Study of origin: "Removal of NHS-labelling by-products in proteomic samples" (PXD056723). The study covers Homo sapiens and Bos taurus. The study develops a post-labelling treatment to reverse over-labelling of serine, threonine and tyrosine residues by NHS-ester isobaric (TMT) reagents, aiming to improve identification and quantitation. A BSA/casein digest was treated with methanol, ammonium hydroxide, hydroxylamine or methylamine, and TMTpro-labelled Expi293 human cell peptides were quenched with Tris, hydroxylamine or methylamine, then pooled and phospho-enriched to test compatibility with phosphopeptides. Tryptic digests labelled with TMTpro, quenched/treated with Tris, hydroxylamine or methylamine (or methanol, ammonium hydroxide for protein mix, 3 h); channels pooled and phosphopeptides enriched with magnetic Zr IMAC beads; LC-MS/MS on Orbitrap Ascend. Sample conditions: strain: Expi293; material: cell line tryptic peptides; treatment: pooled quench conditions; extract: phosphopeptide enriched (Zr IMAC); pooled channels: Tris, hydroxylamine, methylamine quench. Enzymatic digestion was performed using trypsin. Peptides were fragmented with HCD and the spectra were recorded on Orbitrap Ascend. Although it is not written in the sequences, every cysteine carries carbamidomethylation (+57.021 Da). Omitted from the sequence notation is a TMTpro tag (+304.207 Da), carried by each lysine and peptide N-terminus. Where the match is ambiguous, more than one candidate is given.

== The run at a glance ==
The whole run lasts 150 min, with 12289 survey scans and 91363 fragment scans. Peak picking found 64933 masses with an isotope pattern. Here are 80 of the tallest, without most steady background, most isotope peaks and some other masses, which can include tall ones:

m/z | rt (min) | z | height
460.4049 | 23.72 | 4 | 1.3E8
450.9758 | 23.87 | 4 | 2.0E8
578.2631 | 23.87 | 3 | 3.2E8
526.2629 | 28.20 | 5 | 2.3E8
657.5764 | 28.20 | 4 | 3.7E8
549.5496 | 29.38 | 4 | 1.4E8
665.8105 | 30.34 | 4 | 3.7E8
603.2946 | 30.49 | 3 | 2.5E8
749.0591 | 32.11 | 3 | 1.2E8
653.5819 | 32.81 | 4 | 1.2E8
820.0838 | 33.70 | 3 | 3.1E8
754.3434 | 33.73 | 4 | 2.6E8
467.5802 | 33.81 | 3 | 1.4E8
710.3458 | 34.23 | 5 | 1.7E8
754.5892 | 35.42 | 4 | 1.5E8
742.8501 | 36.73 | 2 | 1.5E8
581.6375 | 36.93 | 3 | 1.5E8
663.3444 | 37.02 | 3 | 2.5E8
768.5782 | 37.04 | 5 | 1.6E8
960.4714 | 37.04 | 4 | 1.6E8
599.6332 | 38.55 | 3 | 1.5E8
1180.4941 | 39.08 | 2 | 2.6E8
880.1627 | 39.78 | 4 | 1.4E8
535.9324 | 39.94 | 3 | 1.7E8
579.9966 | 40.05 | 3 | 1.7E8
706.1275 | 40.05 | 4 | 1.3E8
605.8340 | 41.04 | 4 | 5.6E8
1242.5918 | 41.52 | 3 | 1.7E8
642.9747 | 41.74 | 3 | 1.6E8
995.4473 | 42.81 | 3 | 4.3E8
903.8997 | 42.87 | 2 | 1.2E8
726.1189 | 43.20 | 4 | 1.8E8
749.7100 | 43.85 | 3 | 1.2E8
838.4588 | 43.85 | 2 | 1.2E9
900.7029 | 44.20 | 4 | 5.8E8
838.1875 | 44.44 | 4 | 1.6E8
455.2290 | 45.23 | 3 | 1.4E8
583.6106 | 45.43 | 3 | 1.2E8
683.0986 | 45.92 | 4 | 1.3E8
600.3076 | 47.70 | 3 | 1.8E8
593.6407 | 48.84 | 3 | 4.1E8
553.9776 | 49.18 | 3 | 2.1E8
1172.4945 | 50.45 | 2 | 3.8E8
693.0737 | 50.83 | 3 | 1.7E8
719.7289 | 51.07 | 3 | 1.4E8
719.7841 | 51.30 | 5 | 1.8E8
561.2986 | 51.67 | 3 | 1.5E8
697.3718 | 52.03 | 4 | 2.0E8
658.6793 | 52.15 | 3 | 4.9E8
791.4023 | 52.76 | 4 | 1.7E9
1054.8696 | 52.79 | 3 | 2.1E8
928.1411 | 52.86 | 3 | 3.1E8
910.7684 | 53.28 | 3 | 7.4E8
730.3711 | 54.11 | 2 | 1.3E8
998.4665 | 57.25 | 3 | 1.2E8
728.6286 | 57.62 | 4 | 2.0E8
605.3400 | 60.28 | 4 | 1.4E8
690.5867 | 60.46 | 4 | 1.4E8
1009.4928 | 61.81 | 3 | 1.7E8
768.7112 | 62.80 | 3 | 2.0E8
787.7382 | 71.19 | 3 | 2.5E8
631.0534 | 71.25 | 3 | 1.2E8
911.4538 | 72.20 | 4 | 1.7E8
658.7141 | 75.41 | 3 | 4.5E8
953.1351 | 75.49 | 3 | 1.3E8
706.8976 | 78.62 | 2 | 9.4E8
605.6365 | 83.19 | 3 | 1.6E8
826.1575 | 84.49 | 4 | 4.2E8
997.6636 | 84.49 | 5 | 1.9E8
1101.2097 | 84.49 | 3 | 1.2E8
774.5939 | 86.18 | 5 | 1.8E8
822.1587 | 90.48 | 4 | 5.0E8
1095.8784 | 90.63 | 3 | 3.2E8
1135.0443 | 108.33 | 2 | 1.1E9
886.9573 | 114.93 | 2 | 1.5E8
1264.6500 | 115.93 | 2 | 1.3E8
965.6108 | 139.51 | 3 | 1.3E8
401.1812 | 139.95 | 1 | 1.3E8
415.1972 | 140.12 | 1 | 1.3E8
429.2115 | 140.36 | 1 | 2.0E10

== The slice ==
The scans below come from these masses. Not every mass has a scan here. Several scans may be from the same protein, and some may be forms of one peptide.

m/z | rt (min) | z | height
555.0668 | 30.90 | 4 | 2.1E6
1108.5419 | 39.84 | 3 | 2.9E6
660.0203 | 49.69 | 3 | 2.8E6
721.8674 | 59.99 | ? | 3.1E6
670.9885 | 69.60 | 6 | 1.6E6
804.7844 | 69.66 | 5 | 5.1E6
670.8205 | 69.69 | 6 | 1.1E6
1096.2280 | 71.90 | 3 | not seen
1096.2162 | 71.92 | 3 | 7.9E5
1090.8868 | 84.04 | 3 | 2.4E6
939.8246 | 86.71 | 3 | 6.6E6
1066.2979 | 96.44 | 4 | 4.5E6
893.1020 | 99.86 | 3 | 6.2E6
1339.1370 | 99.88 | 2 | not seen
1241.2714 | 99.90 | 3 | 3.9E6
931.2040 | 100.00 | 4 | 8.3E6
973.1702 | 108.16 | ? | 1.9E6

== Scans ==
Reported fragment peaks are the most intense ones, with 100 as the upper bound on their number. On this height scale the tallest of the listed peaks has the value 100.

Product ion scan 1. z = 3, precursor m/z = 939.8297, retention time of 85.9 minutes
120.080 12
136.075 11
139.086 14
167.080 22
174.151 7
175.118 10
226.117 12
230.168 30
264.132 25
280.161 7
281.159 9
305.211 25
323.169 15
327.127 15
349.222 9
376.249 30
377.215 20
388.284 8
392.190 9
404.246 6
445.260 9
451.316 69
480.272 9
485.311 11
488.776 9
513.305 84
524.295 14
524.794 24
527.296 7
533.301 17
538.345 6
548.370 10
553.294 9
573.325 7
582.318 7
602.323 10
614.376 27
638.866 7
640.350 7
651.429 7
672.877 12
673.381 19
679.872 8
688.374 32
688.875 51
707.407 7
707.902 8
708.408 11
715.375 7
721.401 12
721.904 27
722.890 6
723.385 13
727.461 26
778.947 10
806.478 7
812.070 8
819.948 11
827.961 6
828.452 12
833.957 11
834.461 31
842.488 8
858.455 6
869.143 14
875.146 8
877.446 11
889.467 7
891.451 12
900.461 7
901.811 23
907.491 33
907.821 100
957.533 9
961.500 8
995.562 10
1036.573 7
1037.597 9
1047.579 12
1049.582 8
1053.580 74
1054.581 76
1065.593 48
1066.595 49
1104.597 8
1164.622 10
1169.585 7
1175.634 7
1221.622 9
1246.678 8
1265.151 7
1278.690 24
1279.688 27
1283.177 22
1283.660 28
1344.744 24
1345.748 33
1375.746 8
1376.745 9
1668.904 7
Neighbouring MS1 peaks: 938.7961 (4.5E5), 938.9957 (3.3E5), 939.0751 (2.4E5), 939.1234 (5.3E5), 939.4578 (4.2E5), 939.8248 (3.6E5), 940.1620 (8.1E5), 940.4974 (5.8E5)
Assigned peaks:
| m/z | ion |
|---|---|
| 451.316 | y1 +K |
| 614.376 | y2 +Y |
| 727.461 | y3 +L |
| 842.488 | y4 +D |
| 1053.580 | y6 +PN |
| 527.296 | y6^2+ |
| 1278.690 | y8 +PQ |
| 1375.746 | y9 +P |
| 688.374 | y9^2+ |
| 1221.622 | y19^2+ |
| 376.249 | b1 +A |
| 513.305 | b2 +H |
| 707.407 | b4 +PP |
| 806.478 | b5 +V |
| 1065.593 | b8 +TSA |
| 533.301 | b8^2+ |
| 1164.622 | y7-NH3 |
| 582.318 | y7-H2O^2+ |
| 722.890 | y10-H3PO4^2+ |
| 445.260 | b6-H2O^2+ |
| 488.776 | b7-H2O^2+ |
| 1047.579 | b8-H2O |
| 524.295 | b8-H2O^2+ |
| 1344.744 | b11-H3PO4 |
| 672.877 | b11-H3PO4^2+ |
| 721.401 | b12-H3PO4^2+ |
| 833.957 | b14-H3PO4^2+ |
| 485.311 | a2 |
| 1037.597 | a8 |
| 323.169 | int(PPQ) |
| 327.127 | int(PND) |
| 553.294 | int(PPVTSA) |
| 136.075 | immonium Y |
| 305.211 | cleaved tag |
| 673.381 | b11-H3PO4^2+ M+1 |
| 688.875 | y9^2+ M+1 |
| 1054.581 | y6 M+1 |
| 1066.595 | b8 M+1 |
| 1279.688 | y8 M+1 |
| 1345.748 | b11-H3PO4 M+1 |
| 1376.745 | y9 M+1 |
Rank 1: AHPPVTSAPLS[Phospho]PPQPNDLYK
How sure: favoured, 75%
Could also be: AHPPVT[Phospho]SAPLSPPQPNDLYK, outside chance, 15%
Localization is not certain.
Protein: Angiomotin (AMOT, Q4VCS5)

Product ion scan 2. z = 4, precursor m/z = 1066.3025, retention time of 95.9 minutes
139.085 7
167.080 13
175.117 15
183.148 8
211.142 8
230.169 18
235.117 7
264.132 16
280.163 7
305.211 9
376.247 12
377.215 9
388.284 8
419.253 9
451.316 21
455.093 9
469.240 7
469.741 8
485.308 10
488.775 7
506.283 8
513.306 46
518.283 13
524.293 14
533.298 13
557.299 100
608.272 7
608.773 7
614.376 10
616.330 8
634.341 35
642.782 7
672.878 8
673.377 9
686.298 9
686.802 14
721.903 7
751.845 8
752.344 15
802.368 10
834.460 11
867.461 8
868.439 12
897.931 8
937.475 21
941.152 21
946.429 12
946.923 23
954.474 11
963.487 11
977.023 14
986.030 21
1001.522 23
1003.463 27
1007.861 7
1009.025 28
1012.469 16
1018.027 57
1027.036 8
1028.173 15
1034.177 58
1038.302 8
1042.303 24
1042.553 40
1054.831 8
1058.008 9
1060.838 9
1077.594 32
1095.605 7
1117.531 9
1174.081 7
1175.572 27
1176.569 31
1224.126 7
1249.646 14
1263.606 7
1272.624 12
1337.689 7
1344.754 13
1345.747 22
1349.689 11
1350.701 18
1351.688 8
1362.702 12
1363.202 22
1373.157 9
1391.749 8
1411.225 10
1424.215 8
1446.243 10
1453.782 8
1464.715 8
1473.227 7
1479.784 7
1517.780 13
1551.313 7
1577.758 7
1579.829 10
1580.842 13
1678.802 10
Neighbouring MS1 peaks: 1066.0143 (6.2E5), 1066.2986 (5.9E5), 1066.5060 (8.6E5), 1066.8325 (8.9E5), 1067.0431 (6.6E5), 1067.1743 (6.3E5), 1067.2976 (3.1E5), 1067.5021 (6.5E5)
Assigned peaks:
| m/z | ion |
|---|---|
| 451.316 | y1 +K |
| 614.376 | y2 +Y |
| 1349.689 | y9 |
| 1249.646 | y16^2+ |
| 376.247 | b1 +A |
| 513.306 | b2 +H |
| 488.775 | b7-H3PO4^2+ |
| 524.293 | b8-H3PO4^2+ |
| 1337.689 | b10-H2O |
| 1344.754 | b11-H3PO4 |
| 672.878 | b11-H3PO4^2+ |
| 1175.572 | b19-NH3^2+ |
| 485.308 | a2 |
| 305.211 | cleaved tag |
| 673.377 | b11-H3PO4^2+ M+1 |
Rank 1: AHPPVTS[Phospho]APLSPPQPNDLYKNPTSSSEFYK
How sure: uncertain, 60%
Could also be: AHPPVT[Phospho]SAPLSPPQPNDLYKNPTSSSEFYK, outside chance, 25%; AHPPVTSAPLS[Phospho]PPQPNDLYKNPTSSSEFYK, outside chance, 5%
Localization is not certain.
Protein: Angiomotin (AMOT, Q4VCS5)

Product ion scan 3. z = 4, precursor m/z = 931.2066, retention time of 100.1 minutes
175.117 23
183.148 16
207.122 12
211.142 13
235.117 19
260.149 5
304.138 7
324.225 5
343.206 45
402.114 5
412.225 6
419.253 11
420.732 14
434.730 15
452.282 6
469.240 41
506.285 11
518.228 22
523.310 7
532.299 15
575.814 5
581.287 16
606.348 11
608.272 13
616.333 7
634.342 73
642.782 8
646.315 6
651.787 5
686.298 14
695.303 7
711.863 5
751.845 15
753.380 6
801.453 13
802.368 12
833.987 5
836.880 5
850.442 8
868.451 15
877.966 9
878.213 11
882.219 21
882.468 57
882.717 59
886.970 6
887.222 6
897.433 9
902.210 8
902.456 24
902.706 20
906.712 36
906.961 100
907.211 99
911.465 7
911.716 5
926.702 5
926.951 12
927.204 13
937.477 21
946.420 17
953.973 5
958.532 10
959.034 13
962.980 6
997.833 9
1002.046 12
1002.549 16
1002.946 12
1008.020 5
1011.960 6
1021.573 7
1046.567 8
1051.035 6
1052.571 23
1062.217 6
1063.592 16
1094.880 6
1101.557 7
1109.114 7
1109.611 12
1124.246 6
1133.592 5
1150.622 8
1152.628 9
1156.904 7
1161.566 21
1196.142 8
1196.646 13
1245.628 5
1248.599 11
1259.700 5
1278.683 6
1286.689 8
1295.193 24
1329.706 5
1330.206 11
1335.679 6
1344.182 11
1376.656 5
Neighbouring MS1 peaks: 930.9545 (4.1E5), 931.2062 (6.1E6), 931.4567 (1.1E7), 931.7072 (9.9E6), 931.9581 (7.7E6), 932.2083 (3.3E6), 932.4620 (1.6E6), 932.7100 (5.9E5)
Assigned peaks:
| m/z | ion |
|---|---|
| 175.117 | y1 +R |
| 343.206 | y3 +PA |
| 1161.566 | y10 |
| 581.287 | y10^2+ |
| 1248.599 | y11 +S |
| 1376.656 | y12 +Q |
| 850.442 | y15^2+ +PLL |
| 1051.035 | y20^2+ |
| 1101.557 | y21^2+ +T |
| 1344.182 | y26^2+ |
| 419.253 | b1 +N |
| 506.285 | b2 +S |
| 634.342 | b3 +Q |
| 868.451 | b5 +PH |
| 434.730 | b5^2+ |
| 518.228 | b6^2+ +S[Phospho] |
| 1011.960 | b17^2+ |
| 412.225 | y4-H3PO4 |
| 1063.592 | y10-H3PO4 |
| 532.299 | y10-H3PO4^2+ |
| 1150.622 | y11-H3PO4 |
| 575.814 | y11-H3PO4^2+ |
| 1278.683 | y12-H3PO4 |
| 801.453 | y15-H3PO4^2+ |
| 958.532 | y19-H3PO4^2+ |
| 1002.046 | y20-H3PO4^2+ |
| 1052.571 | y21-H3PO4^2+ |
| 1109.114 | y22-H3PO4^2+ |
| 1152.628 | y23-H3PO4^2+ |
| 1196.142 | y24-H3PO4^2+ |
| 1295.193 | y26-H3PO4^2+ |
| 616.333 | b3-H2O |
| 937.477 | b6-H3PO4 |
| 469.240 | b6-H3PO4^2+ |
| 608.272 | b8-H2O^2+ |
| 651.787 | b9-H2O^2+ |
| 695.303 | b10-H2O^2+ |
| 711.863 | b11-H3PO4^2+ |
| 751.845 | b11-H2O^2+ |
| 802.368 | b12-H2O^2+ |
| 946.420 | b16-H2O^2+ |
| 962.980 | b17-H3PO4^2+ |
| 606.348 | a3 |
| 906.712 | prec-H3PO4^4+ |
| 926.702 | prec-H2O^4+ |
| 926.951 | prec-NH3^4+ |
| 183.148 | int(LP-CO) |
| 207.122 | int(PH-CO) |
| 211.142 | int(LP) |
| 235.117 | int(PH) |
| 324.225 | int(LPL) |
| 402.114 | int(PHS[Phospho]) |
| 452.282 | int(PLLQ) |
| 906.961 | prec-H3PO4^4+ M+1 |
| 907.211 | prec-H3PO4^4+ M+2 |
| 927.204 | prec-NH3^4+ M+1 |
| 959.034 | y19-H3PO4^2+ M+1 |
| 1002.549 | y20-H3PO4^2+ M+1 |
| 1109.611 | y22-H3PO4^2+ M+1 |
| 1196.646 | y24-H3PO4^2+ M+1 |
Rank 1: NSQPHS[Phospho]PTSSLTSGGSLPLLQSPPSTRLS[Phospho]PAR
How sure: probable, 90%
Could also be: NSQPHS[Phospho]PTSSLTSGGSLPLLQSPPS[Phospho]TRLSPAR, outside chance, 5%
Localization is not certain.
Protein: Angiomotin (AMOT, Q4VCS5)

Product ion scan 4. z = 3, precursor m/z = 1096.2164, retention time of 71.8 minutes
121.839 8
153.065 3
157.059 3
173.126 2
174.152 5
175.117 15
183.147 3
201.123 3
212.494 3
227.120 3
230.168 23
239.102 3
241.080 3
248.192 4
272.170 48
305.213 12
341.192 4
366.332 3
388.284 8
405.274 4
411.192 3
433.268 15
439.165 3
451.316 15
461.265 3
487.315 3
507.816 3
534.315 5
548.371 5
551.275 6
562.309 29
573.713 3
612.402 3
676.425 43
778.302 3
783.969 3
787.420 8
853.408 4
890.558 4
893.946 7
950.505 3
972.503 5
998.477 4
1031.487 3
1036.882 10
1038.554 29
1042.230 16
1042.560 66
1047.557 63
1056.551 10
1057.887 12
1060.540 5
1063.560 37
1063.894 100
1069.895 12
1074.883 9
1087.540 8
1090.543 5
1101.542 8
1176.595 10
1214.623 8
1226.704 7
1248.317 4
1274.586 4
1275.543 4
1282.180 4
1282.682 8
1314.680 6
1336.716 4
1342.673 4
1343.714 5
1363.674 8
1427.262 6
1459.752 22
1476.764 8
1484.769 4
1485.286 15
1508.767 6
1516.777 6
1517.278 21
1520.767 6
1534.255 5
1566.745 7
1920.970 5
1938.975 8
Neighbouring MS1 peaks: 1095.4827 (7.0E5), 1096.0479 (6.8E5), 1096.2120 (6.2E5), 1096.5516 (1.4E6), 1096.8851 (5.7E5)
Assigned peaks:
| m/z | ion |
|---|---|
| 175.117 | y1 +R |
| 272.170 | y2 +P |
| 439.165 | y3 +S[Phospho] |
| 433.268 | b1 +Q |
| 562.309 | b2 +E |
| 787.420 | b4 +PQ |
| 972.503 | b6 +GQ |
| 1101.542 | b7 +E |
| 1214.623 | b8 +I |
| 1342.673 | b9 +Q |
| 341.192 | y3-H3PO4 |
| 507.816 | y6-H3PO4^2+ |
| 405.274 | a1 |
| 534.315 | a2 |
| 1314.680 | a9 |
| 1063.560 | prec-H3PO4^3+ |
| 1074.883 | prec-CH4SO^3+ |
| 1090.543 | prec-NH3^3+ |
| 411.192 | int(PQGQ) |
| 305.213 | cleaved tag |
| 1063.894 | prec-H3PO4^3+ M+1 |
Rank 1: QEPQGQEIQSENLIM[Oxidation]EKQLS[Phospho]PR
How sure: uncertain, 50%
Could also be: QEPQGQEIQSENIIM[Oxidation]EKQLS[Phospho]PR, uncertain, 50%
These differ only by I and L, which have the same mass.
Protein: Angiomotin (AMOT, Q4VCS5)

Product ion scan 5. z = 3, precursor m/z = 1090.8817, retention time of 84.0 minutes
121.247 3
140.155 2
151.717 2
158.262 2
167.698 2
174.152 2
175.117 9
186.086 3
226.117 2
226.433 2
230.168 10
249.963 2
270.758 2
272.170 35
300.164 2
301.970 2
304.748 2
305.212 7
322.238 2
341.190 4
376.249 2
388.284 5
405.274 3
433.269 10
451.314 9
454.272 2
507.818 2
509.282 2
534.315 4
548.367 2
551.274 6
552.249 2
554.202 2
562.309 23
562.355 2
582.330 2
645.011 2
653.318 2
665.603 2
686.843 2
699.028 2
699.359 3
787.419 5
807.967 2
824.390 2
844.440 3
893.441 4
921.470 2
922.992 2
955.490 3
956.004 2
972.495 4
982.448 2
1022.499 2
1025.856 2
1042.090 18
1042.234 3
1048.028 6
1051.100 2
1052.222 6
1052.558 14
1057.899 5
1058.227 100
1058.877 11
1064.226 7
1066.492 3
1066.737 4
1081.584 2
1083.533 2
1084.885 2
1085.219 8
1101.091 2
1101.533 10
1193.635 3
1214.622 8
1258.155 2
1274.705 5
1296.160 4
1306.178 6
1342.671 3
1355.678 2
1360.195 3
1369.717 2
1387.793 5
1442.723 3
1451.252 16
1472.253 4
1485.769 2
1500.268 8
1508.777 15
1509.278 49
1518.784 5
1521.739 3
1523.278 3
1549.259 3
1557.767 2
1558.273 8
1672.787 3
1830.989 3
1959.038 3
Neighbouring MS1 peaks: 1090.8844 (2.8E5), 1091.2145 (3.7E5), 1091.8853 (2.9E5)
Assigned peaks:
| m/z | ion |
|---|---|
| 175.117 | y1 +R |
| 272.170 | y2 +P |
| 552.249 | y4 +LS[Phospho] |
| 686.843 | y8^2+ |
| 1485.769 | y9 +I |
| 921.470 | y12^2+ +ENL |
| 433.269 | b1 +Q |
| 562.309 | b2 +E |
| 787.419 | b4 +PQ |
| 844.440 | b5 +G |
| 972.495 | b6 +Q |
| 1101.533 | b7 +E |
| 1214.622 | b8 +I |
| 1342.671 | b9 +Q |
| 1672.787 | b12 +SEN |
| 1296.160 | b17^2+ |
| 1360.195 | b18^2+ +Q |
| 341.190 | y3-H3PO4 |
| 454.272 | y4-H3PO4 |
| 582.330 | y5-H3PO4 |
| 507.818 | y6-H3PO4^2+ |
| 1274.705 | y8-H3PO4 |
| 1387.793 | y9-H3PO4 |
| 807.967 | y11-H3PO4^2+ |
| 1830.989 | y13-H3PO4 |
| 1959.038 | y14-H3PO4 |
| 1101.091 | y16-H3PO4^2+ |
| 1193.635 | y18-H3PO4^2+ |
| 1306.178 | y20-H3PO4^2+ |
| 1083.533 | b7-H2O |
| 1451.252 | b20-H3PO4^2+ |
| 405.274 | a1 |
| 534.315 | a2 |
| 1058.227 | prec-H3PO4^3+ |
| 1084.885 | prec-H2O^3+ |
| 1085.219 | prec-NH3^3+ |
| 186.086 | int(QG) |
| 226.117 | int(PQ) |
| 653.318 | int(PQGQEI) |
| 305.212 | cleaved tag |
Rank 1: QEPQGQEIQSENLIMEKQLS[Phospho]PR
How sure: uncertain, 50%
Could also be: QEPQGQEIQSENIIMEKQLS[Phospho]PR, uncertain, 50%
These differ only by I and L, which have the same mass.
Protein: Angiomotin (AMOT, Q4VCS5)

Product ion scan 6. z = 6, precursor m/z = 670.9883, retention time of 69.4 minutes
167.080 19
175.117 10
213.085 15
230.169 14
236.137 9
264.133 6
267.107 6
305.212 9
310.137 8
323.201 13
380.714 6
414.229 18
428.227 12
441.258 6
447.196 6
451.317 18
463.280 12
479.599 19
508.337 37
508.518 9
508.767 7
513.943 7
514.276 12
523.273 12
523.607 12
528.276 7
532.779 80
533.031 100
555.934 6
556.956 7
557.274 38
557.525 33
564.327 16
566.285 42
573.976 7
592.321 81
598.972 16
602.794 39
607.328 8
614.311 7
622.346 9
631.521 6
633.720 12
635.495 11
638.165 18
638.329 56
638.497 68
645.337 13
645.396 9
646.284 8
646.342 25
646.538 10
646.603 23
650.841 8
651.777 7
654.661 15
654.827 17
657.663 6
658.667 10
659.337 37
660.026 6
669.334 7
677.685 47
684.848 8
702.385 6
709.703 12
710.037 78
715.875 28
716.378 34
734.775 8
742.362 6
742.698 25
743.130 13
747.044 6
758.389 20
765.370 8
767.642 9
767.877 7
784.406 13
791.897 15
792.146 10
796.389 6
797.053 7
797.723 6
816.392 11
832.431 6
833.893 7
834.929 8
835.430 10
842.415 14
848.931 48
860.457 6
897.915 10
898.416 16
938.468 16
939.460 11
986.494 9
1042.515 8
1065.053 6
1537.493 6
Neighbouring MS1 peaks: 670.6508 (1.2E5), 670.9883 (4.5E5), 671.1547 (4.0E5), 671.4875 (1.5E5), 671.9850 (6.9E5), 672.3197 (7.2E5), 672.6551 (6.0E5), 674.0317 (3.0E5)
Assigned peaks:
| m/z | ion |
|---|---|
| 451.317 | y1 +K |
| 508.337 | y2 +G |
| 645.396 | y3 +H |
| 323.201 | y3^2+ |
| 380.714 | y4^2+ +D |
| 441.258 | y6^3+ +EK |
| 479.599 | y7^3+ +D |
| 742.698 | y14^3+ |
| 463.280 | b2 +TG |
| 592.321 | b3 +E |
| 651.777 | b9^2+ |
| 555.934 | b12^3+ +ILH |
| 897.915 | b13^2+ +E |
| 860.457 | y10-H3PO4^2+ |
| 758.389 | b5-H3PO4 |
| 602.794 | b9-H3PO4^2+ |
| 659.337 | b10-H3PO4^2+ |
| 715.875 | b11-H3PO4^2+ |
| 784.406 | b12-H3PO4^2+ |
| 848.931 | b13-H3PO4^2+ |
| 564.327 | a3 |
| 310.137 | int(PPD) |
| 447.196 | int(PPHD) |
| 305.212 | cleaved tag |
| 716.378 | b11-H3PO4^2+ M+1 |
| 898.416 | b13^2+ M+1 |
Rank 1: TGEPS[Phospho]PPHDILHEPPDVVS[Phospho]DDEKDHGK as its M+1 isotope
How sure: secure, 99%
Protein: RalA-binding protein 1 (RALBP1, Q15311)

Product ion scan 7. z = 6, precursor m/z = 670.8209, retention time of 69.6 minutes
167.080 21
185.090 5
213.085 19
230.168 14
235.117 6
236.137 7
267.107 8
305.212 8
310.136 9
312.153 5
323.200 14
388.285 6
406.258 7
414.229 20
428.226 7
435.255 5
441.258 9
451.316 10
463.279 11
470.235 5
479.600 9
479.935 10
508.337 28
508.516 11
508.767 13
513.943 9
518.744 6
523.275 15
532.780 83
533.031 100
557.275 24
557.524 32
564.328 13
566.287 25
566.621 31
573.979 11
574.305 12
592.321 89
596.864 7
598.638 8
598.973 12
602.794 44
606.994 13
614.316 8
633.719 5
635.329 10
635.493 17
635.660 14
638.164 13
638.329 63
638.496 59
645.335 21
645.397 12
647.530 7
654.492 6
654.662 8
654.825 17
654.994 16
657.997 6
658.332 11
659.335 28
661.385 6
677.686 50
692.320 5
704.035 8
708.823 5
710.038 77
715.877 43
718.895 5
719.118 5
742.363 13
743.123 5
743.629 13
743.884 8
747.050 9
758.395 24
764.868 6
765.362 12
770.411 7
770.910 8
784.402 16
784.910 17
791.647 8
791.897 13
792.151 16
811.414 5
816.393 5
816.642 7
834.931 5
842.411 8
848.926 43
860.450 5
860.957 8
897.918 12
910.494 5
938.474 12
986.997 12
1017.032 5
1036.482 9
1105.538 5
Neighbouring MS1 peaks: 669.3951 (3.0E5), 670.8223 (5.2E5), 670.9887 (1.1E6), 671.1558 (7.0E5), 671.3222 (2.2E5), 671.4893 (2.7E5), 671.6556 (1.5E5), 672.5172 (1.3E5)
Assigned peaks:
| m/z | ion |
|---|---|
| 451.316 | y1 +K |
| 508.337 | y2 +G |
| 645.397 | y3 +H |
| 323.200 | y3^2+ |
| 596.864 | y5^2+ +KD |
| 661.385 | y6^2+ +E |
| 441.258 | y6^3+ |
| 718.895 | y7^2+ +D |
| 479.600 | y7^3+ |
| 406.258 | b1 +T |
| 463.279 | b2 +G |
| 592.321 | b3 +E |
| 764.868 | b11^2+ |
| 897.918 | b13^2+ +HE |
| 860.450 | y10-H3PO4^2+ |
| 574.305 | b3-H2O |
| 758.395 | b5-H3PO4 |
| 602.794 | b9-H3PO4^2+ |
| 659.335 | b10-H3PO4^2+ |
| 715.877 | b11-H3PO4^2+ |
| 784.402 | b12-H3PO4^2+ |
| 848.926 | b13-H3PO4^2+ |
| 564.328 | a3 |
| 654.492 | prec-H3PO4^6+ |
| 310.136 | int(PPD) |
| 312.153 | int(PDV) |
| 305.212 | cleaved tag |
| 479.935 | y7^3+ M+1 |
| 654.662 | prec-H3PO4^6+ M+1 |
| 654.825 | prec-H3PO4^6+ M+2 |
| 654.994 | prec-H3PO4^6+ M+3 |
| 784.910 | b12-H3PO4^2+ M+1 |
| 860.957 | y10-H3PO4^2+ M+1 |
Rank 1: TGEPS[Phospho]PPHDILHEPPDVVS[Phospho]DDEKDHGK
How sure: secure, 99%
Protein: RalA-binding protein 1 (RALBP1, Q15311)

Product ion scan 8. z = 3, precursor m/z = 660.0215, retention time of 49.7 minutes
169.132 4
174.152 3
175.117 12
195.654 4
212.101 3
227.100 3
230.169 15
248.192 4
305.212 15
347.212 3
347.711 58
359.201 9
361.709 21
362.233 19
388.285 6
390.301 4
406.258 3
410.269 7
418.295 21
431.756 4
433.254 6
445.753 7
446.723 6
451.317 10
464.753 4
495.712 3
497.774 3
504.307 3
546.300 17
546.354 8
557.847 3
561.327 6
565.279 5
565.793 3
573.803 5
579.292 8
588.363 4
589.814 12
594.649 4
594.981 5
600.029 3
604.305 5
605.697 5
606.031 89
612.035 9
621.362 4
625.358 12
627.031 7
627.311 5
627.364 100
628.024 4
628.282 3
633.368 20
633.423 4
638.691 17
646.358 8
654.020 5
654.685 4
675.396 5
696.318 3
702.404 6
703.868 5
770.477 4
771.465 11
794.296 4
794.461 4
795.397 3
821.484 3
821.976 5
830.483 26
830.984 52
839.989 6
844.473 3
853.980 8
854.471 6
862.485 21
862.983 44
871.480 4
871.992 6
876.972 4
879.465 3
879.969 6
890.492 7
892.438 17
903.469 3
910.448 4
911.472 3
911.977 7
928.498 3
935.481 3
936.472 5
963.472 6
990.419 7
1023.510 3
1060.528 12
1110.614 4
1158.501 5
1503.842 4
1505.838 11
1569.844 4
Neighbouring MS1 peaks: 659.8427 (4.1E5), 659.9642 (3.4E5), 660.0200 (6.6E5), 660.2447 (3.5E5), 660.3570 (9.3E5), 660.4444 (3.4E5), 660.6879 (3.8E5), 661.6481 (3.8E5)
Assigned peaks:
| m/z | ion |
|---|---|
| 451.317 | y1 +K |
| 604.305 | y7^2+ |
| 504.307 | b2 +AQ |
| 561.327 | b3 +G |
| 771.465 | b5 +PL |
| 1110.614 | b8 +PNQ |
| 633.423 | y3-H3PO4 |
| 770.477 | y4-H3PO4 |
| 627.364 | prec-H3PO4^3+ |
| 654.020 | prec-H2O^3+ |
| 305.212 | cleaved tag |
Rank 1: AQGPLPNQHS[Phospho]LK
How sure: probable, 95%
Protein: Angiomotin (AMOT, Q4VCS5)

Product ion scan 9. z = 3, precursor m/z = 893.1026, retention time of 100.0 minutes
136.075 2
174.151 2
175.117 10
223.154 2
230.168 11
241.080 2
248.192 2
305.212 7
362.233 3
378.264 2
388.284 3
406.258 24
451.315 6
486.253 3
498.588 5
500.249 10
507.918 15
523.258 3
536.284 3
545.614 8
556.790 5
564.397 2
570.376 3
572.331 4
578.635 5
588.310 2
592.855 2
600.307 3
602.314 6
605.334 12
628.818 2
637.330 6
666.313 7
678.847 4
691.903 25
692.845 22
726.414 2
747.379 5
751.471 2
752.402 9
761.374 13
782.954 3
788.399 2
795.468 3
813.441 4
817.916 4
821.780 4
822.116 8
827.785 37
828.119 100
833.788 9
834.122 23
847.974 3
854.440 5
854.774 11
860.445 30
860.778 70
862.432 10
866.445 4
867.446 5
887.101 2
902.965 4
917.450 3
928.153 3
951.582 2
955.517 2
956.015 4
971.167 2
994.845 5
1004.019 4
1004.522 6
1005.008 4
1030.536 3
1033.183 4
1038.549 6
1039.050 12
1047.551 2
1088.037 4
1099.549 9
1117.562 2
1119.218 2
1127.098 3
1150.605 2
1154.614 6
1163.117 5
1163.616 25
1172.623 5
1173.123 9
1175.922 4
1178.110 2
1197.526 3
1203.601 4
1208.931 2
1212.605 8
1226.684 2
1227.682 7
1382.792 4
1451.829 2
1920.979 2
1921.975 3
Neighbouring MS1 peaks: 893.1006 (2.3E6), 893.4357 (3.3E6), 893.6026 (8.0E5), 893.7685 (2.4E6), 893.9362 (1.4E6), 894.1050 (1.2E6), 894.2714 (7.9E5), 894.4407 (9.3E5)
Assigned peaks:
| m/z | ion |
|---|---|
| 175.117 | y1 +R |
| 605.334 | y5 |
| 752.402 | y6 +F |
| 592.855 | y7^2+ +K |
| 1382.792 | y9 +PT |
| 691.903 | y9^2+ |
| 406.258 | b1 +T |
| 588.310 | y5-NH3 |
| 1451.829 | y10-H3PO4 |
| 726.414 | y10-H3PO4^2+ |
| 782.954 | y11-H3PO4^2+ |
| 955.517 | y14-H3PO4^2+ |
| 572.331 | b3-H3PO4 |
| 788.399 | b5-H3PO4 |
| 917.450 | b6-H3PO4 |
| 1030.536 | b7-H3PO4 |
| 1197.526 | b8-H3PO4 |
| 378.264 | a1 |
| 860.445 | prec-H3PO4^3+ |
| 887.101 | prec-H2O^3+ |
| 136.075 | immonium Y |
| 305.212 | cleaved tag |
| 860.778 | prec-H3PO4^3+ M+1 |
| 956.015 | y14-H3PO4^2+ M+1 |
Rank 1: TPS[Phospho]SEEIS[Phospho]PTKFPGLYR
How sure: probable, 85%
Could also be: TPSS[Phospho]EEIS[Phospho]PTKFPGLYR, outside chance, 10%
Localization is not certain.
Protein: RalA-binding protein 1 (RALBP1, Q15311)

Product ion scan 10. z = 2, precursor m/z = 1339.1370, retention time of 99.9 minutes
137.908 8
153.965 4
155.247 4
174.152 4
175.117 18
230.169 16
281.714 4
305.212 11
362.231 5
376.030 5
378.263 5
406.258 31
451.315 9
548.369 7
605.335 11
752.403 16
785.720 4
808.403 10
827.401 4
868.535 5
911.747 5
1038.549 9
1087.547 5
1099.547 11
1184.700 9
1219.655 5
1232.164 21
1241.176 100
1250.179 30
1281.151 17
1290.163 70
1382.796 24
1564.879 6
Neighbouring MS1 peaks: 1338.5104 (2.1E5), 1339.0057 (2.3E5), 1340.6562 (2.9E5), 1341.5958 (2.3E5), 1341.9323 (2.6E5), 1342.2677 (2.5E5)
Assigned peaks:
| m/z | ion |
|---|---|
| 175.117 | y1 +R |
| 605.335 | y5 |
| 752.403 | y6 +F |
| 1184.700 | y7 +K |
| 1382.796 | y9 +PT |
| 406.258 | b1 +T |
| 378.263 | a1 |
| 1290.163 | prec-H3PO4^2+ |
| 305.212 | cleaved tag |
Rank 1: TPS[Phospho]SEEIS[Phospho]PTKFPGLYR
How sure: uncertain, 45%
Could also be: TPSS[Phospho]EEIS[Phospho]PTKFPGLYR, uncertain, 40%
Localization is not certain.
Protein: RalA-binding protein 1 (RALBP1, Q15311)

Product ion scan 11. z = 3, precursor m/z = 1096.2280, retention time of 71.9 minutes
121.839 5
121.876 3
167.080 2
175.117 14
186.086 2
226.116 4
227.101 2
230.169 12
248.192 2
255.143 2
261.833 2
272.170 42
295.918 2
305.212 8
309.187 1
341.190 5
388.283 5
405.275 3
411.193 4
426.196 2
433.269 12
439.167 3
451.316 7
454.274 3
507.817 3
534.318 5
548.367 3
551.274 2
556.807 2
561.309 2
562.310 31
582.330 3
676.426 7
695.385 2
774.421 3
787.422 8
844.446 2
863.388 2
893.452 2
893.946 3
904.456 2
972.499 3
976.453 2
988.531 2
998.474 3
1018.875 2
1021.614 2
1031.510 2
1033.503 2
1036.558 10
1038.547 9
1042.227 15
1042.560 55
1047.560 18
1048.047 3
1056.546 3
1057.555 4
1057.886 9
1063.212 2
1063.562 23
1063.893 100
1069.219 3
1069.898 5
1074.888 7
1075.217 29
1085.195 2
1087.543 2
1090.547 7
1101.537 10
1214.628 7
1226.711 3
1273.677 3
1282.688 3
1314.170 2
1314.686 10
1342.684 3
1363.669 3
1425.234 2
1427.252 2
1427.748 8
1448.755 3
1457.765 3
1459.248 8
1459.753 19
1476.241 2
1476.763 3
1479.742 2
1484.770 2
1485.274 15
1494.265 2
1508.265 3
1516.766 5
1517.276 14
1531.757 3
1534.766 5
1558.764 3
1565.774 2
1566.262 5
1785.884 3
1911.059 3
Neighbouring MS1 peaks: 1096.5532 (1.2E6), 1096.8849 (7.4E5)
Assigned peaks:
| m/z | ion |
|---|---|
| 175.117 | y1 +R |
| 272.170 | y2 +P |
| 439.167 | y3 +S[Phospho] |
| 556.807 | y6^2+ +KQL |
| 433.269 | b1 +Q |
| 562.310 | b2 +E |
| 787.422 | b4 +PQ |
| 844.446 | b5 +G |
| 972.499 | b6 +Q |
| 1101.537 | b7 +E |
| 1214.628 | b8 +I |
| 1342.684 | b9 +Q |
| 1558.764 | b11 +SE |
| 1785.884 | b13 +NL |
| 255.143 | y2-NH3 |
| 341.190 | y3-H3PO4 |
| 454.274 | y4-H3PO4 |
| 582.330 | y5-H3PO4 |
| 507.817 | y6-H3PO4^2+ |
| 1314.170 | y20-H3PO4^2+ |
| 1459.248 | b20-H3PO4^2+ |
| 405.275 | a1 |
| 534.318 | a2 |
| 1314.686 | a9 |
| 1063.562 | prec-H3PO4^3+ |
| 1074.888 | prec-CH4SO^3+ |
| 1090.547 | prec-NH3^3+ |
| 411.193 | int(PQGQ) |
| 305.212 | cleaved tag |
| 1459.753 | b20-H3PO4^2+ M+1 |
Rank 1: QEPQGQEIQSENLIM[Oxidation]EKQLS[Phospho]PR
How sure: uncertain, 45%
Could also be: QEPQGQEIQSENIIM[Oxidation]EKQLS[Phospho]PR, uncertain, 45%
These differ only by I and L, which have the same mass.
Protein: Angiomotin (AMOT, Q4VCS5)

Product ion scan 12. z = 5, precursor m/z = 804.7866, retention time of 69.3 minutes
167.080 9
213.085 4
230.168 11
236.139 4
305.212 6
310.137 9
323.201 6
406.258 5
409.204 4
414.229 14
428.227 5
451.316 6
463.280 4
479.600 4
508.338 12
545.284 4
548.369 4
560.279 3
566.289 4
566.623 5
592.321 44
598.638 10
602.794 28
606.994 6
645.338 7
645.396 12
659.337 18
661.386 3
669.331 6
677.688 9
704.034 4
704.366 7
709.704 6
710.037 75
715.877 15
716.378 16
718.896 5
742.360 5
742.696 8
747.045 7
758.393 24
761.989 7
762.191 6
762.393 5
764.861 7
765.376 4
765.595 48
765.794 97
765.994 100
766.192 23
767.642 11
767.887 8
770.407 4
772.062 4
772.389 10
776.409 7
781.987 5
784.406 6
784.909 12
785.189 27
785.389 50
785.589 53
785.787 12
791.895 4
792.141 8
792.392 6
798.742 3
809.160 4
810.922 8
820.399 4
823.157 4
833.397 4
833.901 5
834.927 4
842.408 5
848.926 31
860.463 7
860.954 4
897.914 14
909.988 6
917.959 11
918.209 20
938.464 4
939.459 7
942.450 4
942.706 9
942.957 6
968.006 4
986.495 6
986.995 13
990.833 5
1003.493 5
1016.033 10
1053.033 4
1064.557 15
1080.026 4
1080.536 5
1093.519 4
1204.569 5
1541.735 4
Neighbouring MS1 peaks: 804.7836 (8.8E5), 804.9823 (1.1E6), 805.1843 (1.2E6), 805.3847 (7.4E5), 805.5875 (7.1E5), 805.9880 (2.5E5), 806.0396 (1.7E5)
The same neutral mass as scan 7, at another charge and at about the same time. Recurring here: scan 7's b13^2+, y1, y2, y3, y3^2+, y6^2+, y7^2+ and y7^3+.
Assigned peaks:
| m/z | ion |
|---|---|
| 451.316 | y1 +K |
| 508.338 | y2 +G |
| 645.396 | y3 +H |
| 323.201 | y3^2+ |
| 661.386 | y6^2+ +EKD |
| 718.896 | y7^2+ +D |
| 479.600 | y7^3+ |
| 776.409 | y8^2+ +D |
| 742.696 | y14^3+ |
| 406.258 | b1 +T |
| 463.280 | b2 +G |
| 592.321 | b3 +E |
| 764.861 | b11^2+ |
| 833.397 | b12^2+ +H |
| 897.914 | b13^2+ +E |
| 810.922 | y9-H3PO4^2+ |
| 909.988 | y11-H3PO4^2+ |
| 1016.033 | y13-H3PO4^2+ |
| 1064.557 | y14-H3PO4^2+ |
| 758.393 | b5-H3PO4 |
| 545.284 | b8-H3PO4^2+ |
| 602.794 | b9-H3PO4^2+ |
| 659.337 | b10-H3PO4^2+ |
| 715.877 | b11-H3PO4^2+ |
| 784.406 | b12-H3PO4^2+ |
| 848.926 | b13-H3PO4^2+ |
| 1003.493 | b16-H3PO4^2+ |
| 1053.033 | b17-H3PO4^2+ |
| 785.189 | prec-H3PO4^5+ |
| 310.137 | int(PPD) |
| 409.204 | int(PPDV) |
| 560.279 | int(PPHDI) |
| 305.212 | cleaved tag |
| 716.378 | b11-H3PO4^2+ M+1 |
| 785.389 | prec-H3PO4^5+ M+1 |
| 785.589 | prec-H3PO4^5+ M+2 |
| 785.787 | prec-H3PO4^5+ M+3 |
| 833.901 | b12^2+ M+1 |
Rank 1: TGEPS[Phospho]PPHDILHEPPDVVS[Phospho]DDEKDHGK
How sure: secure, 99%
Protein: RalA-binding protein 1 (RALBP1, Q15311)

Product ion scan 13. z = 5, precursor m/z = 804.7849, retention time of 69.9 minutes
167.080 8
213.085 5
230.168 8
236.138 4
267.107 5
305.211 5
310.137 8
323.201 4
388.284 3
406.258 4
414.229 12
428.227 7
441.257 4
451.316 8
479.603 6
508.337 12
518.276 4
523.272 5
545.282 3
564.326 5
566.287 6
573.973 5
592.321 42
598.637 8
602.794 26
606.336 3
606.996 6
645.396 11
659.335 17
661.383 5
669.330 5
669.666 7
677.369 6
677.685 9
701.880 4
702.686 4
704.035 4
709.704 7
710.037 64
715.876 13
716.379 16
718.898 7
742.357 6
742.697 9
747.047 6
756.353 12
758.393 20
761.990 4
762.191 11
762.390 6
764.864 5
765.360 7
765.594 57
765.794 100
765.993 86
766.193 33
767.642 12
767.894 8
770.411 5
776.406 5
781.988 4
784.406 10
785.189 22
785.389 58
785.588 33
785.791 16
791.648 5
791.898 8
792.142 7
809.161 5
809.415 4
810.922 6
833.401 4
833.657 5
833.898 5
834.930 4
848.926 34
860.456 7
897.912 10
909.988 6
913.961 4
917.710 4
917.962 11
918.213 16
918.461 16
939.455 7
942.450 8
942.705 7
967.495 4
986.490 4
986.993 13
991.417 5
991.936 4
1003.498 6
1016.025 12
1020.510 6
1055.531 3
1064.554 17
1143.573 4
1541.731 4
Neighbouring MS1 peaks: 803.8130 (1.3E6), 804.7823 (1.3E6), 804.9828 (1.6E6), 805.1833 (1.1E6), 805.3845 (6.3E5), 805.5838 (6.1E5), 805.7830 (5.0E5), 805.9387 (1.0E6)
Same neutral mass as scan 7, in a different charge state and at about the same time. Recurring here: that scan's y1, y2, y3, y3^2+, y6^2+, y6^3+, y7^2+ and y7^3+.
Assigned peaks:
| m/z | ion |
|---|---|
| 451.316 | y1 +K |
| 508.337 | y2 +G |
| 645.396 | y3 +H |
| 323.201 | y3^2+ |
| 661.383 | y6^2+ +EKD |
| 441.257 | y6^3+ |
| 718.898 | y7^2+ +D |
| 479.603 | y7^3+ |
| 776.406 | y8^2+ +D |
| 742.697 | y14^3+ |
| 406.258 | b1 +T |
| 592.321 | b3 +GE |
| 764.864 | b11^2+ |
| 833.401 | b12^2+ +H |
| 897.912 | b13^2+ +E |
| 767.894 | y8-NH3^2+ |
| 810.922 | y9-H3PO4^2+ |
| 860.456 | y10-H3PO4^2+ |
| 909.988 | y11-H3PO4^2+ |
| 967.495 | y12-H3PO4^2+ |
| 1016.025 | y13-H3PO4^2+ |
| 1064.554 | y14-H3PO4^2+ |
| 758.393 | b5-H3PO4 |
| 545.282 | b8-H3PO4^2+ |
| 602.794 | b9-H3PO4^2+ |
| 659.335 | b10-H3PO4^2+ |
| 715.876 | b11-H3PO4^2+ |
| 784.406 | b12-H3PO4^2+ |
| 848.926 | b13-H3PO4^2+ |
| 1003.498 | b16-H3PO4^2+ |
| 564.326 | a3 |
| 785.189 | prec-H3PO4^5+ |
| 310.137 | int(PPD) |
| 677.369 | int(DEK) |
| 305.211 | cleaved tag |
| 716.379 | b11-H3PO4^2+ M+1 |
| 765.360 | b11^2+ M+1 |
| 785.389 | prec-H3PO4^5+ M+1 |
| 785.588 | prec-H3PO4^5+ M+2 |
| 785.791 | prec-H3PO4^5+ M+3 |
| 833.898 | b12^2+ M+1 |
Rank 1: TGEPS[Phospho]PPHDILHEPPDVVS[Phospho]DDEKDHGK
How sure: secure, 99%
Protein: RalA-binding protein 1 (RALBP1, Q15311)

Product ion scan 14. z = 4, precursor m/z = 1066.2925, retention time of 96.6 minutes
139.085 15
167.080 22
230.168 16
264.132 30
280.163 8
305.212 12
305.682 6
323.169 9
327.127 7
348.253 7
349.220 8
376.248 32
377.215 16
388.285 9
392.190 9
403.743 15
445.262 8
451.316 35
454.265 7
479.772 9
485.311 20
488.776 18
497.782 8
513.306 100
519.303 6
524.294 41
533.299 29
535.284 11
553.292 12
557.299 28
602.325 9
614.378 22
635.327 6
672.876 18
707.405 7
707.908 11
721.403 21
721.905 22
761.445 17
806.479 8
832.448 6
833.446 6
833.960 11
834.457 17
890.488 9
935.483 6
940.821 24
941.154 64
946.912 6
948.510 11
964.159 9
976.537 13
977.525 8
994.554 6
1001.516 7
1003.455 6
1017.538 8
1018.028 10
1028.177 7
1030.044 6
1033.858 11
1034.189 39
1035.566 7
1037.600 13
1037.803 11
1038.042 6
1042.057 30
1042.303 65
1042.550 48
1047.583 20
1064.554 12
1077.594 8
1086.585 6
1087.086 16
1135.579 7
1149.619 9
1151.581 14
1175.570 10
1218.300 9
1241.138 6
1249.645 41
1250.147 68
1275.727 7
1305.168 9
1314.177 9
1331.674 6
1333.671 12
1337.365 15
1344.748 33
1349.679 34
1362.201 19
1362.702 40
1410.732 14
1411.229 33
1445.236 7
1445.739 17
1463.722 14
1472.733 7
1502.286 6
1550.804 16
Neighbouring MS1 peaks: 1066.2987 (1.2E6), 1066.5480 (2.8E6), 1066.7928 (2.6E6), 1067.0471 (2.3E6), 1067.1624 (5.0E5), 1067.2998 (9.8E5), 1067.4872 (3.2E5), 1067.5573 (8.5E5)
Assigned peaks:
| m/z | ion |
|---|---|
| 451.316 | y1 +K |
| 614.378 | y2 +Y |
| 761.445 | y3 +F |
| 890.488 | y4 +E |
| 977.525 | y5 +S |
| 1064.554 | y6 +S |
| 1151.581 | y7 +S |
| 1349.679 | y9 +PT |
| 1463.722 | y10 +N |
| 948.510 | y11^2+ +K |
| 1030.044 | y12^2+ +Y |
| 1086.585 | y13^2+ +L |
| 1249.645 | y16^2+ +PND |
| 1362.201 | y18^2+ +PQ |
| 1410.732 | y19^2+ +P |
| 940.821 | y19^3+ |
| 1034.189 | y21^3+ +LS[Phospho] |
| 376.248 | b1 +A |
| 513.306 | b2 +H |
| 305.682 | b3^2+ +P |
| 707.405 | b4 +P |
| 806.479 | b5 +V |
| 403.743 | b5^2+ |
| 454.265 | b6^2+ +T |
| 994.554 | b7 +S |
| 497.782 | b7^2+ |
| 533.299 | b8^2+ +A |
| 1275.727 | b10 +PL |
| 1331.674 | y9-H2O |
| 1135.579 | y14-NH3^2+ |
| 1241.138 | y16-NH3^2+ |
| 1305.168 | y17-NH3^2+ |
| 1445.236 | y20-H3PO4^2+ |
| 445.262 | b6-H2O^2+ |
| 976.537 | b7-H2O |
| 488.776 | b7-H2O^2+ |
| 1047.583 | b8-H2O |
| 524.294 | b8-H2O^2+ |
| 1344.748 | b11-H3PO4 |
| 672.876 | b11-H3PO4^2+ |
| 721.403 | b12-H3PO4^2+ |
| 833.960 | b14-H3PO4^2+ |
| 1175.570 | b19-NH3^2+ |
| 348.253 | a1 |
| 485.311 | a2 |
| 323.169 | int(PPQ) |
| 327.127 | int(PND) |
| 553.292 | int(PPVTSA) |
| 1035.566 | int(PNDLYK) |
| 305.212 | cleaved tag |
| 721.905 | b12-H3PO4^2+ M+1 |
| 834.457 | b14-H3PO4^2+ M+1 |
| 941.154 | y19^3+ M+1 |
| 1250.147 | y16^2+ M+1 |
| 1362.702 | y18^2+ M+1 |
| 1411.229 | y19^2+ M+1 |
| 1445.739 | y20-H3PO4^2+ M+1 |
Rank 1: AHPPVTSAPLS[Phospho]PPQPNDLYKNPTSSSEFYK
How sure: secure, 98%
Protein: Angiomotin (AMOT, Q4VCS5)

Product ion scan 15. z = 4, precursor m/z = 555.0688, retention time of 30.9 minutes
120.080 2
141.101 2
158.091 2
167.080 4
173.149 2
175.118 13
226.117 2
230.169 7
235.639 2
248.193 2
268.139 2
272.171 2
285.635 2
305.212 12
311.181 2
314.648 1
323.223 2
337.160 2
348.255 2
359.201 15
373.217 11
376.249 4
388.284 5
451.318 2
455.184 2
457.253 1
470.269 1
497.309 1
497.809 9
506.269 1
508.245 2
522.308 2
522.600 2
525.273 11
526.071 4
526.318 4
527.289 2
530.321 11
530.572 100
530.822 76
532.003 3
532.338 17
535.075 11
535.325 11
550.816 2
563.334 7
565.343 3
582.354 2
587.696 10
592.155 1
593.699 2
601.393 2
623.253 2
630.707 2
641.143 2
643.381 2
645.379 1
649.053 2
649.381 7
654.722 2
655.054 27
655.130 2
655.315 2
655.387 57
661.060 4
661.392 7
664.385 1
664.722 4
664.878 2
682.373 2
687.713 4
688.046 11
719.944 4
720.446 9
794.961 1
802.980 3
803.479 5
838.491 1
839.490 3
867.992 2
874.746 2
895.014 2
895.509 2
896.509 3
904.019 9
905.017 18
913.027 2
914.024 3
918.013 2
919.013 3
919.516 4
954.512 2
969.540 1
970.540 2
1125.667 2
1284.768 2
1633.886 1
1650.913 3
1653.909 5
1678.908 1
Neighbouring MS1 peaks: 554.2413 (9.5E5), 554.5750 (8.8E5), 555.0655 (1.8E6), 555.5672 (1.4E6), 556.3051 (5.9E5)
Assigned peaks:
| m/z | ion |
|---|---|
| 175.118 | y1 +R |
| 359.201 | y3 +PS |
| 623.253 | y5 +PS[Phospho] |
| 376.249 | b1 +A |
| 497.809 | b4^2+ +GKE |
| 532.338 | b7^3+ +PAK |
| 158.091 | y1-NH3 |
| 525.273 | y5-H3PO4 |
| 1125.667 | y8-H3PO4 |
| 563.334 | y8-H3PO4^2+ |
| 969.540 | b10-H2O^2+ |
| 348.255 | a1 |
| 530.572 | prec-H3PO4^4+ |
| 601.393 | int(PAK) |
| 305.212 | cleaved tag |
| 530.822 | prec-H3PO4^4+ M+1 |
Rank 1: AGKEPAKPS[Phospho]PSR
How sure: probable, 90%
Protein: RalA-binding protein 1 (RALBP1, Q15311)

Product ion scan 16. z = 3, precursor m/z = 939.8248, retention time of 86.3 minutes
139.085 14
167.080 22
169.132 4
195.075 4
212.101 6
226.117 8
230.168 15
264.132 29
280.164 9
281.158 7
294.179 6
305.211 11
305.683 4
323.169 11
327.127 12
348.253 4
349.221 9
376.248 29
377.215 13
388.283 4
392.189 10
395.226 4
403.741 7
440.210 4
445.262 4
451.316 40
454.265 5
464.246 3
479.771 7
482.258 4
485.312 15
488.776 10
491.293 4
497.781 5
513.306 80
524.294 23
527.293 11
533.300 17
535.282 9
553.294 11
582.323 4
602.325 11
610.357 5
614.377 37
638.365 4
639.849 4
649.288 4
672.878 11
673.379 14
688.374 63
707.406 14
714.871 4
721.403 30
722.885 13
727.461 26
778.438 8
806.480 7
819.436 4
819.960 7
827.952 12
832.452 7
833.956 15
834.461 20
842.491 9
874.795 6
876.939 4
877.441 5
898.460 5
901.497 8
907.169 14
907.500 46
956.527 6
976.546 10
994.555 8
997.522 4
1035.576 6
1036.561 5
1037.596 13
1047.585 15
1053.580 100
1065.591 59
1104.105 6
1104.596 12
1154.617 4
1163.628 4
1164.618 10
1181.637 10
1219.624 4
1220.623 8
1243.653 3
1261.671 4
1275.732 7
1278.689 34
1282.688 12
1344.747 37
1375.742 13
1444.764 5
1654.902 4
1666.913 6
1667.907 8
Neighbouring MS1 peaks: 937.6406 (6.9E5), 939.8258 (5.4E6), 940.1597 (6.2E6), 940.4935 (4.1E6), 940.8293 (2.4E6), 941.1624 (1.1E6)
Relative to scan 14, this peptide measures about 1444.69 Da lighter. Recurring here: scan 14's b5^2+, b6^2+, b7, b7^2+, b8^2+, b10, y1 and y2. Shifted by that mass, divided by the ion's charge: that scan's y16^2+ to 527.293 (y6^2+ here), y18^2+ to 639.849 (y8^2+ here), y19^2+ to 688.374 (y9^2+ here).
Assigned peaks:
| m/z | ion |
|---|---|
| 451.316 | y1 +K |
| 614.377 | y2 +Y |
| 727.461 | y3 +L |
| 842.491 | y4 +D |
| 956.527 | y5 +N |
| 1053.580 | y6 +P |
| 527.293 | y6^2+ |
| 1181.637 | y7 +Q |
| 1278.689 | y8 +P |
| 639.849 | y8^2+ |
| 1375.742 | y9 +P |
| 688.374 | y9^2+ |
| 876.939 | y12^2+ +PLS[Phospho] |
| 376.248 | b1 +A |
| 513.306 | b2 +H |
| 610.357 | b3 +P |
| 305.683 | b3^2+ |
| 707.406 | b4 +P |
| 806.480 | b5 +V |
| 403.741 | b5^2+ |
| 454.265 | b6^2+ +T |
| 994.555 | b7 +S |
| 497.781 | b7^2+ |
| 1065.591 | b8 +A |
| 533.300 | b8^2+ |
| 1275.732 | b10 +PL |
| 638.365 | b10^2+ |
| 1035.576 | y6-H2O |
| 1036.561 | y6-NH3 |
| 1163.628 | y7-H2O |
| 1164.618 | y7-NH3 |
| 582.323 | y7-H2O^2+ |
| 1261.671 | y8-NH3 |
| 1444.764 | y10-H3PO4 |
| 722.885 | y10-H3PO4^2+ |
| 1654.902 | y12-H3PO4 |
| 827.952 | y12-H3PO4^2+ |
| 1104.105 | y18-H3PO4^2+ |
| 445.262 | b6-H2O^2+ |
| 976.546 | b7-H2O |
| 488.776 | b7-H2O^2+ |
| 1047.585 | b8-H2O |
| 524.294 | b8-H2O^2+ |
| 1344.747 | b11-H3PO4 |
| 672.878 | b11-H3PO4^2+ |
| 721.403 | b12-H3PO4^2+ |
| 1666.913 | b14-H3PO4 |
| 833.956 | b14-H3PO4^2+ |
| 348.253 | a1 |
| 485.312 | a2 |
| 1037.596 | a8 |
| 907.169 | prec-H3PO4^3+ |
| 212.101 | int(PN) |
| 226.117 | int(PQ) |
| 294.179 | int(PPV) |
| 323.169 | int(PPQ) |
| 327.127 | int(PND) |
| 395.226 | int(PPVT) |
| 440.210 | int(PNDL) |
| 482.258 | int(PPVTS) |
| 553.294 | int(PPVTSA) |
| 649.288 | int(PPQPND) |
| 305.211 | cleaved tag |
| 673.379 | b11-H3PO4^2+ M+1 |
| 834.461 | b14-H3PO4^2+ M+1 |
| 877.441 | y12^2+ M+1 |
| 1667.907 | b14-H3PO4 M+1 |
Rank 1: AHPPVTSAPLS[Phospho]PPQPNDLYK
How sure: secure, 99%
Protein: Angiomotin (AMOT, Q4VCS5)

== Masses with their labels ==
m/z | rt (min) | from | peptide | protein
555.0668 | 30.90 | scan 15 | AGKEPAKPS[Phospho]PSR | RALBP1
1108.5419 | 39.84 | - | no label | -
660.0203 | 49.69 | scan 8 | AQGPLPNQHS[Phospho]LK | AMOT
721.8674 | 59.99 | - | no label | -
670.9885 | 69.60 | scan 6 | TGEPS[Phospho]PPHDILHEPPDVVS[Phospho]DDEKDHGK as its M+1 isotope | RALBP1
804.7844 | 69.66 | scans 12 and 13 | TGEPS[Phospho]PPHDILHEPPDVVS[Phospho]DDEKDHGK | RALBP1
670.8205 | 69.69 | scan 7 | TGEPS[Phospho]PPHDILHEPPDVVS[Phospho]DDEKDHGK | RALBP1
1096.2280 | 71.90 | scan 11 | QEPQGQEIQSENLIM[Oxidation]EKQLS[Phospho]PR (I or L uncertain) | AMOT
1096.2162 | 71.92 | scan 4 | QEPQGQEIQSENLIM[Oxidation]EKQLS[Phospho]PR (I or L uncertain) | AMOT
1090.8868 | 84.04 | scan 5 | QEPQGQEIQSENLIMEKQLS[Phospho]PR (I or L uncertain) | AMOT
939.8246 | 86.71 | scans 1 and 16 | AHPPVTSAPLS[Phospho]PPQPNDLYK | AMOT
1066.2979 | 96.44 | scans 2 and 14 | AHPPVTSAPLS[Phospho]PPQPNDLYKNPTSSSEFYK | AMOT
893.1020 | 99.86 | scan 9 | TPS[Phospho]SEEIS[Phospho]PTKFPGLYR (site uncertain) | RALBP1
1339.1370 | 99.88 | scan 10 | TPS[Phospho]SEEIS[Phospho]PTKFPGLYR (site uncertain) | RALBP1
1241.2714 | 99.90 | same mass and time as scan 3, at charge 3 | NSQPHS[Phospho]PTSSLTSGGSLPLLQSPPSTRLS[Phospho]PAR (site uncertain) | AMOT
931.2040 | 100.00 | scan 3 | NSQPHS[Phospho]PTSSLTSGGSLPLLQSPPSTRLS[Phospho]PAR (site uncertain) | AMOT
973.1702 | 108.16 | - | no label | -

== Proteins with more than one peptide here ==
- Scans 1, 2, 3, 4, 5, 8, 11, 14 and 16: 5 peptides of Angiomotin (AMOT, Q4VCS5). These scans cover residues 78-99, 190-231 and 304-335 of its 1084 residues.
- Scans 6, 7, 9, 10, 12, 13 and 15: 3 peptides of RalA-binding protein 1 (RALBP1, Q15311). These scans cover residues 27-70 and 637-648 of its 655 residues.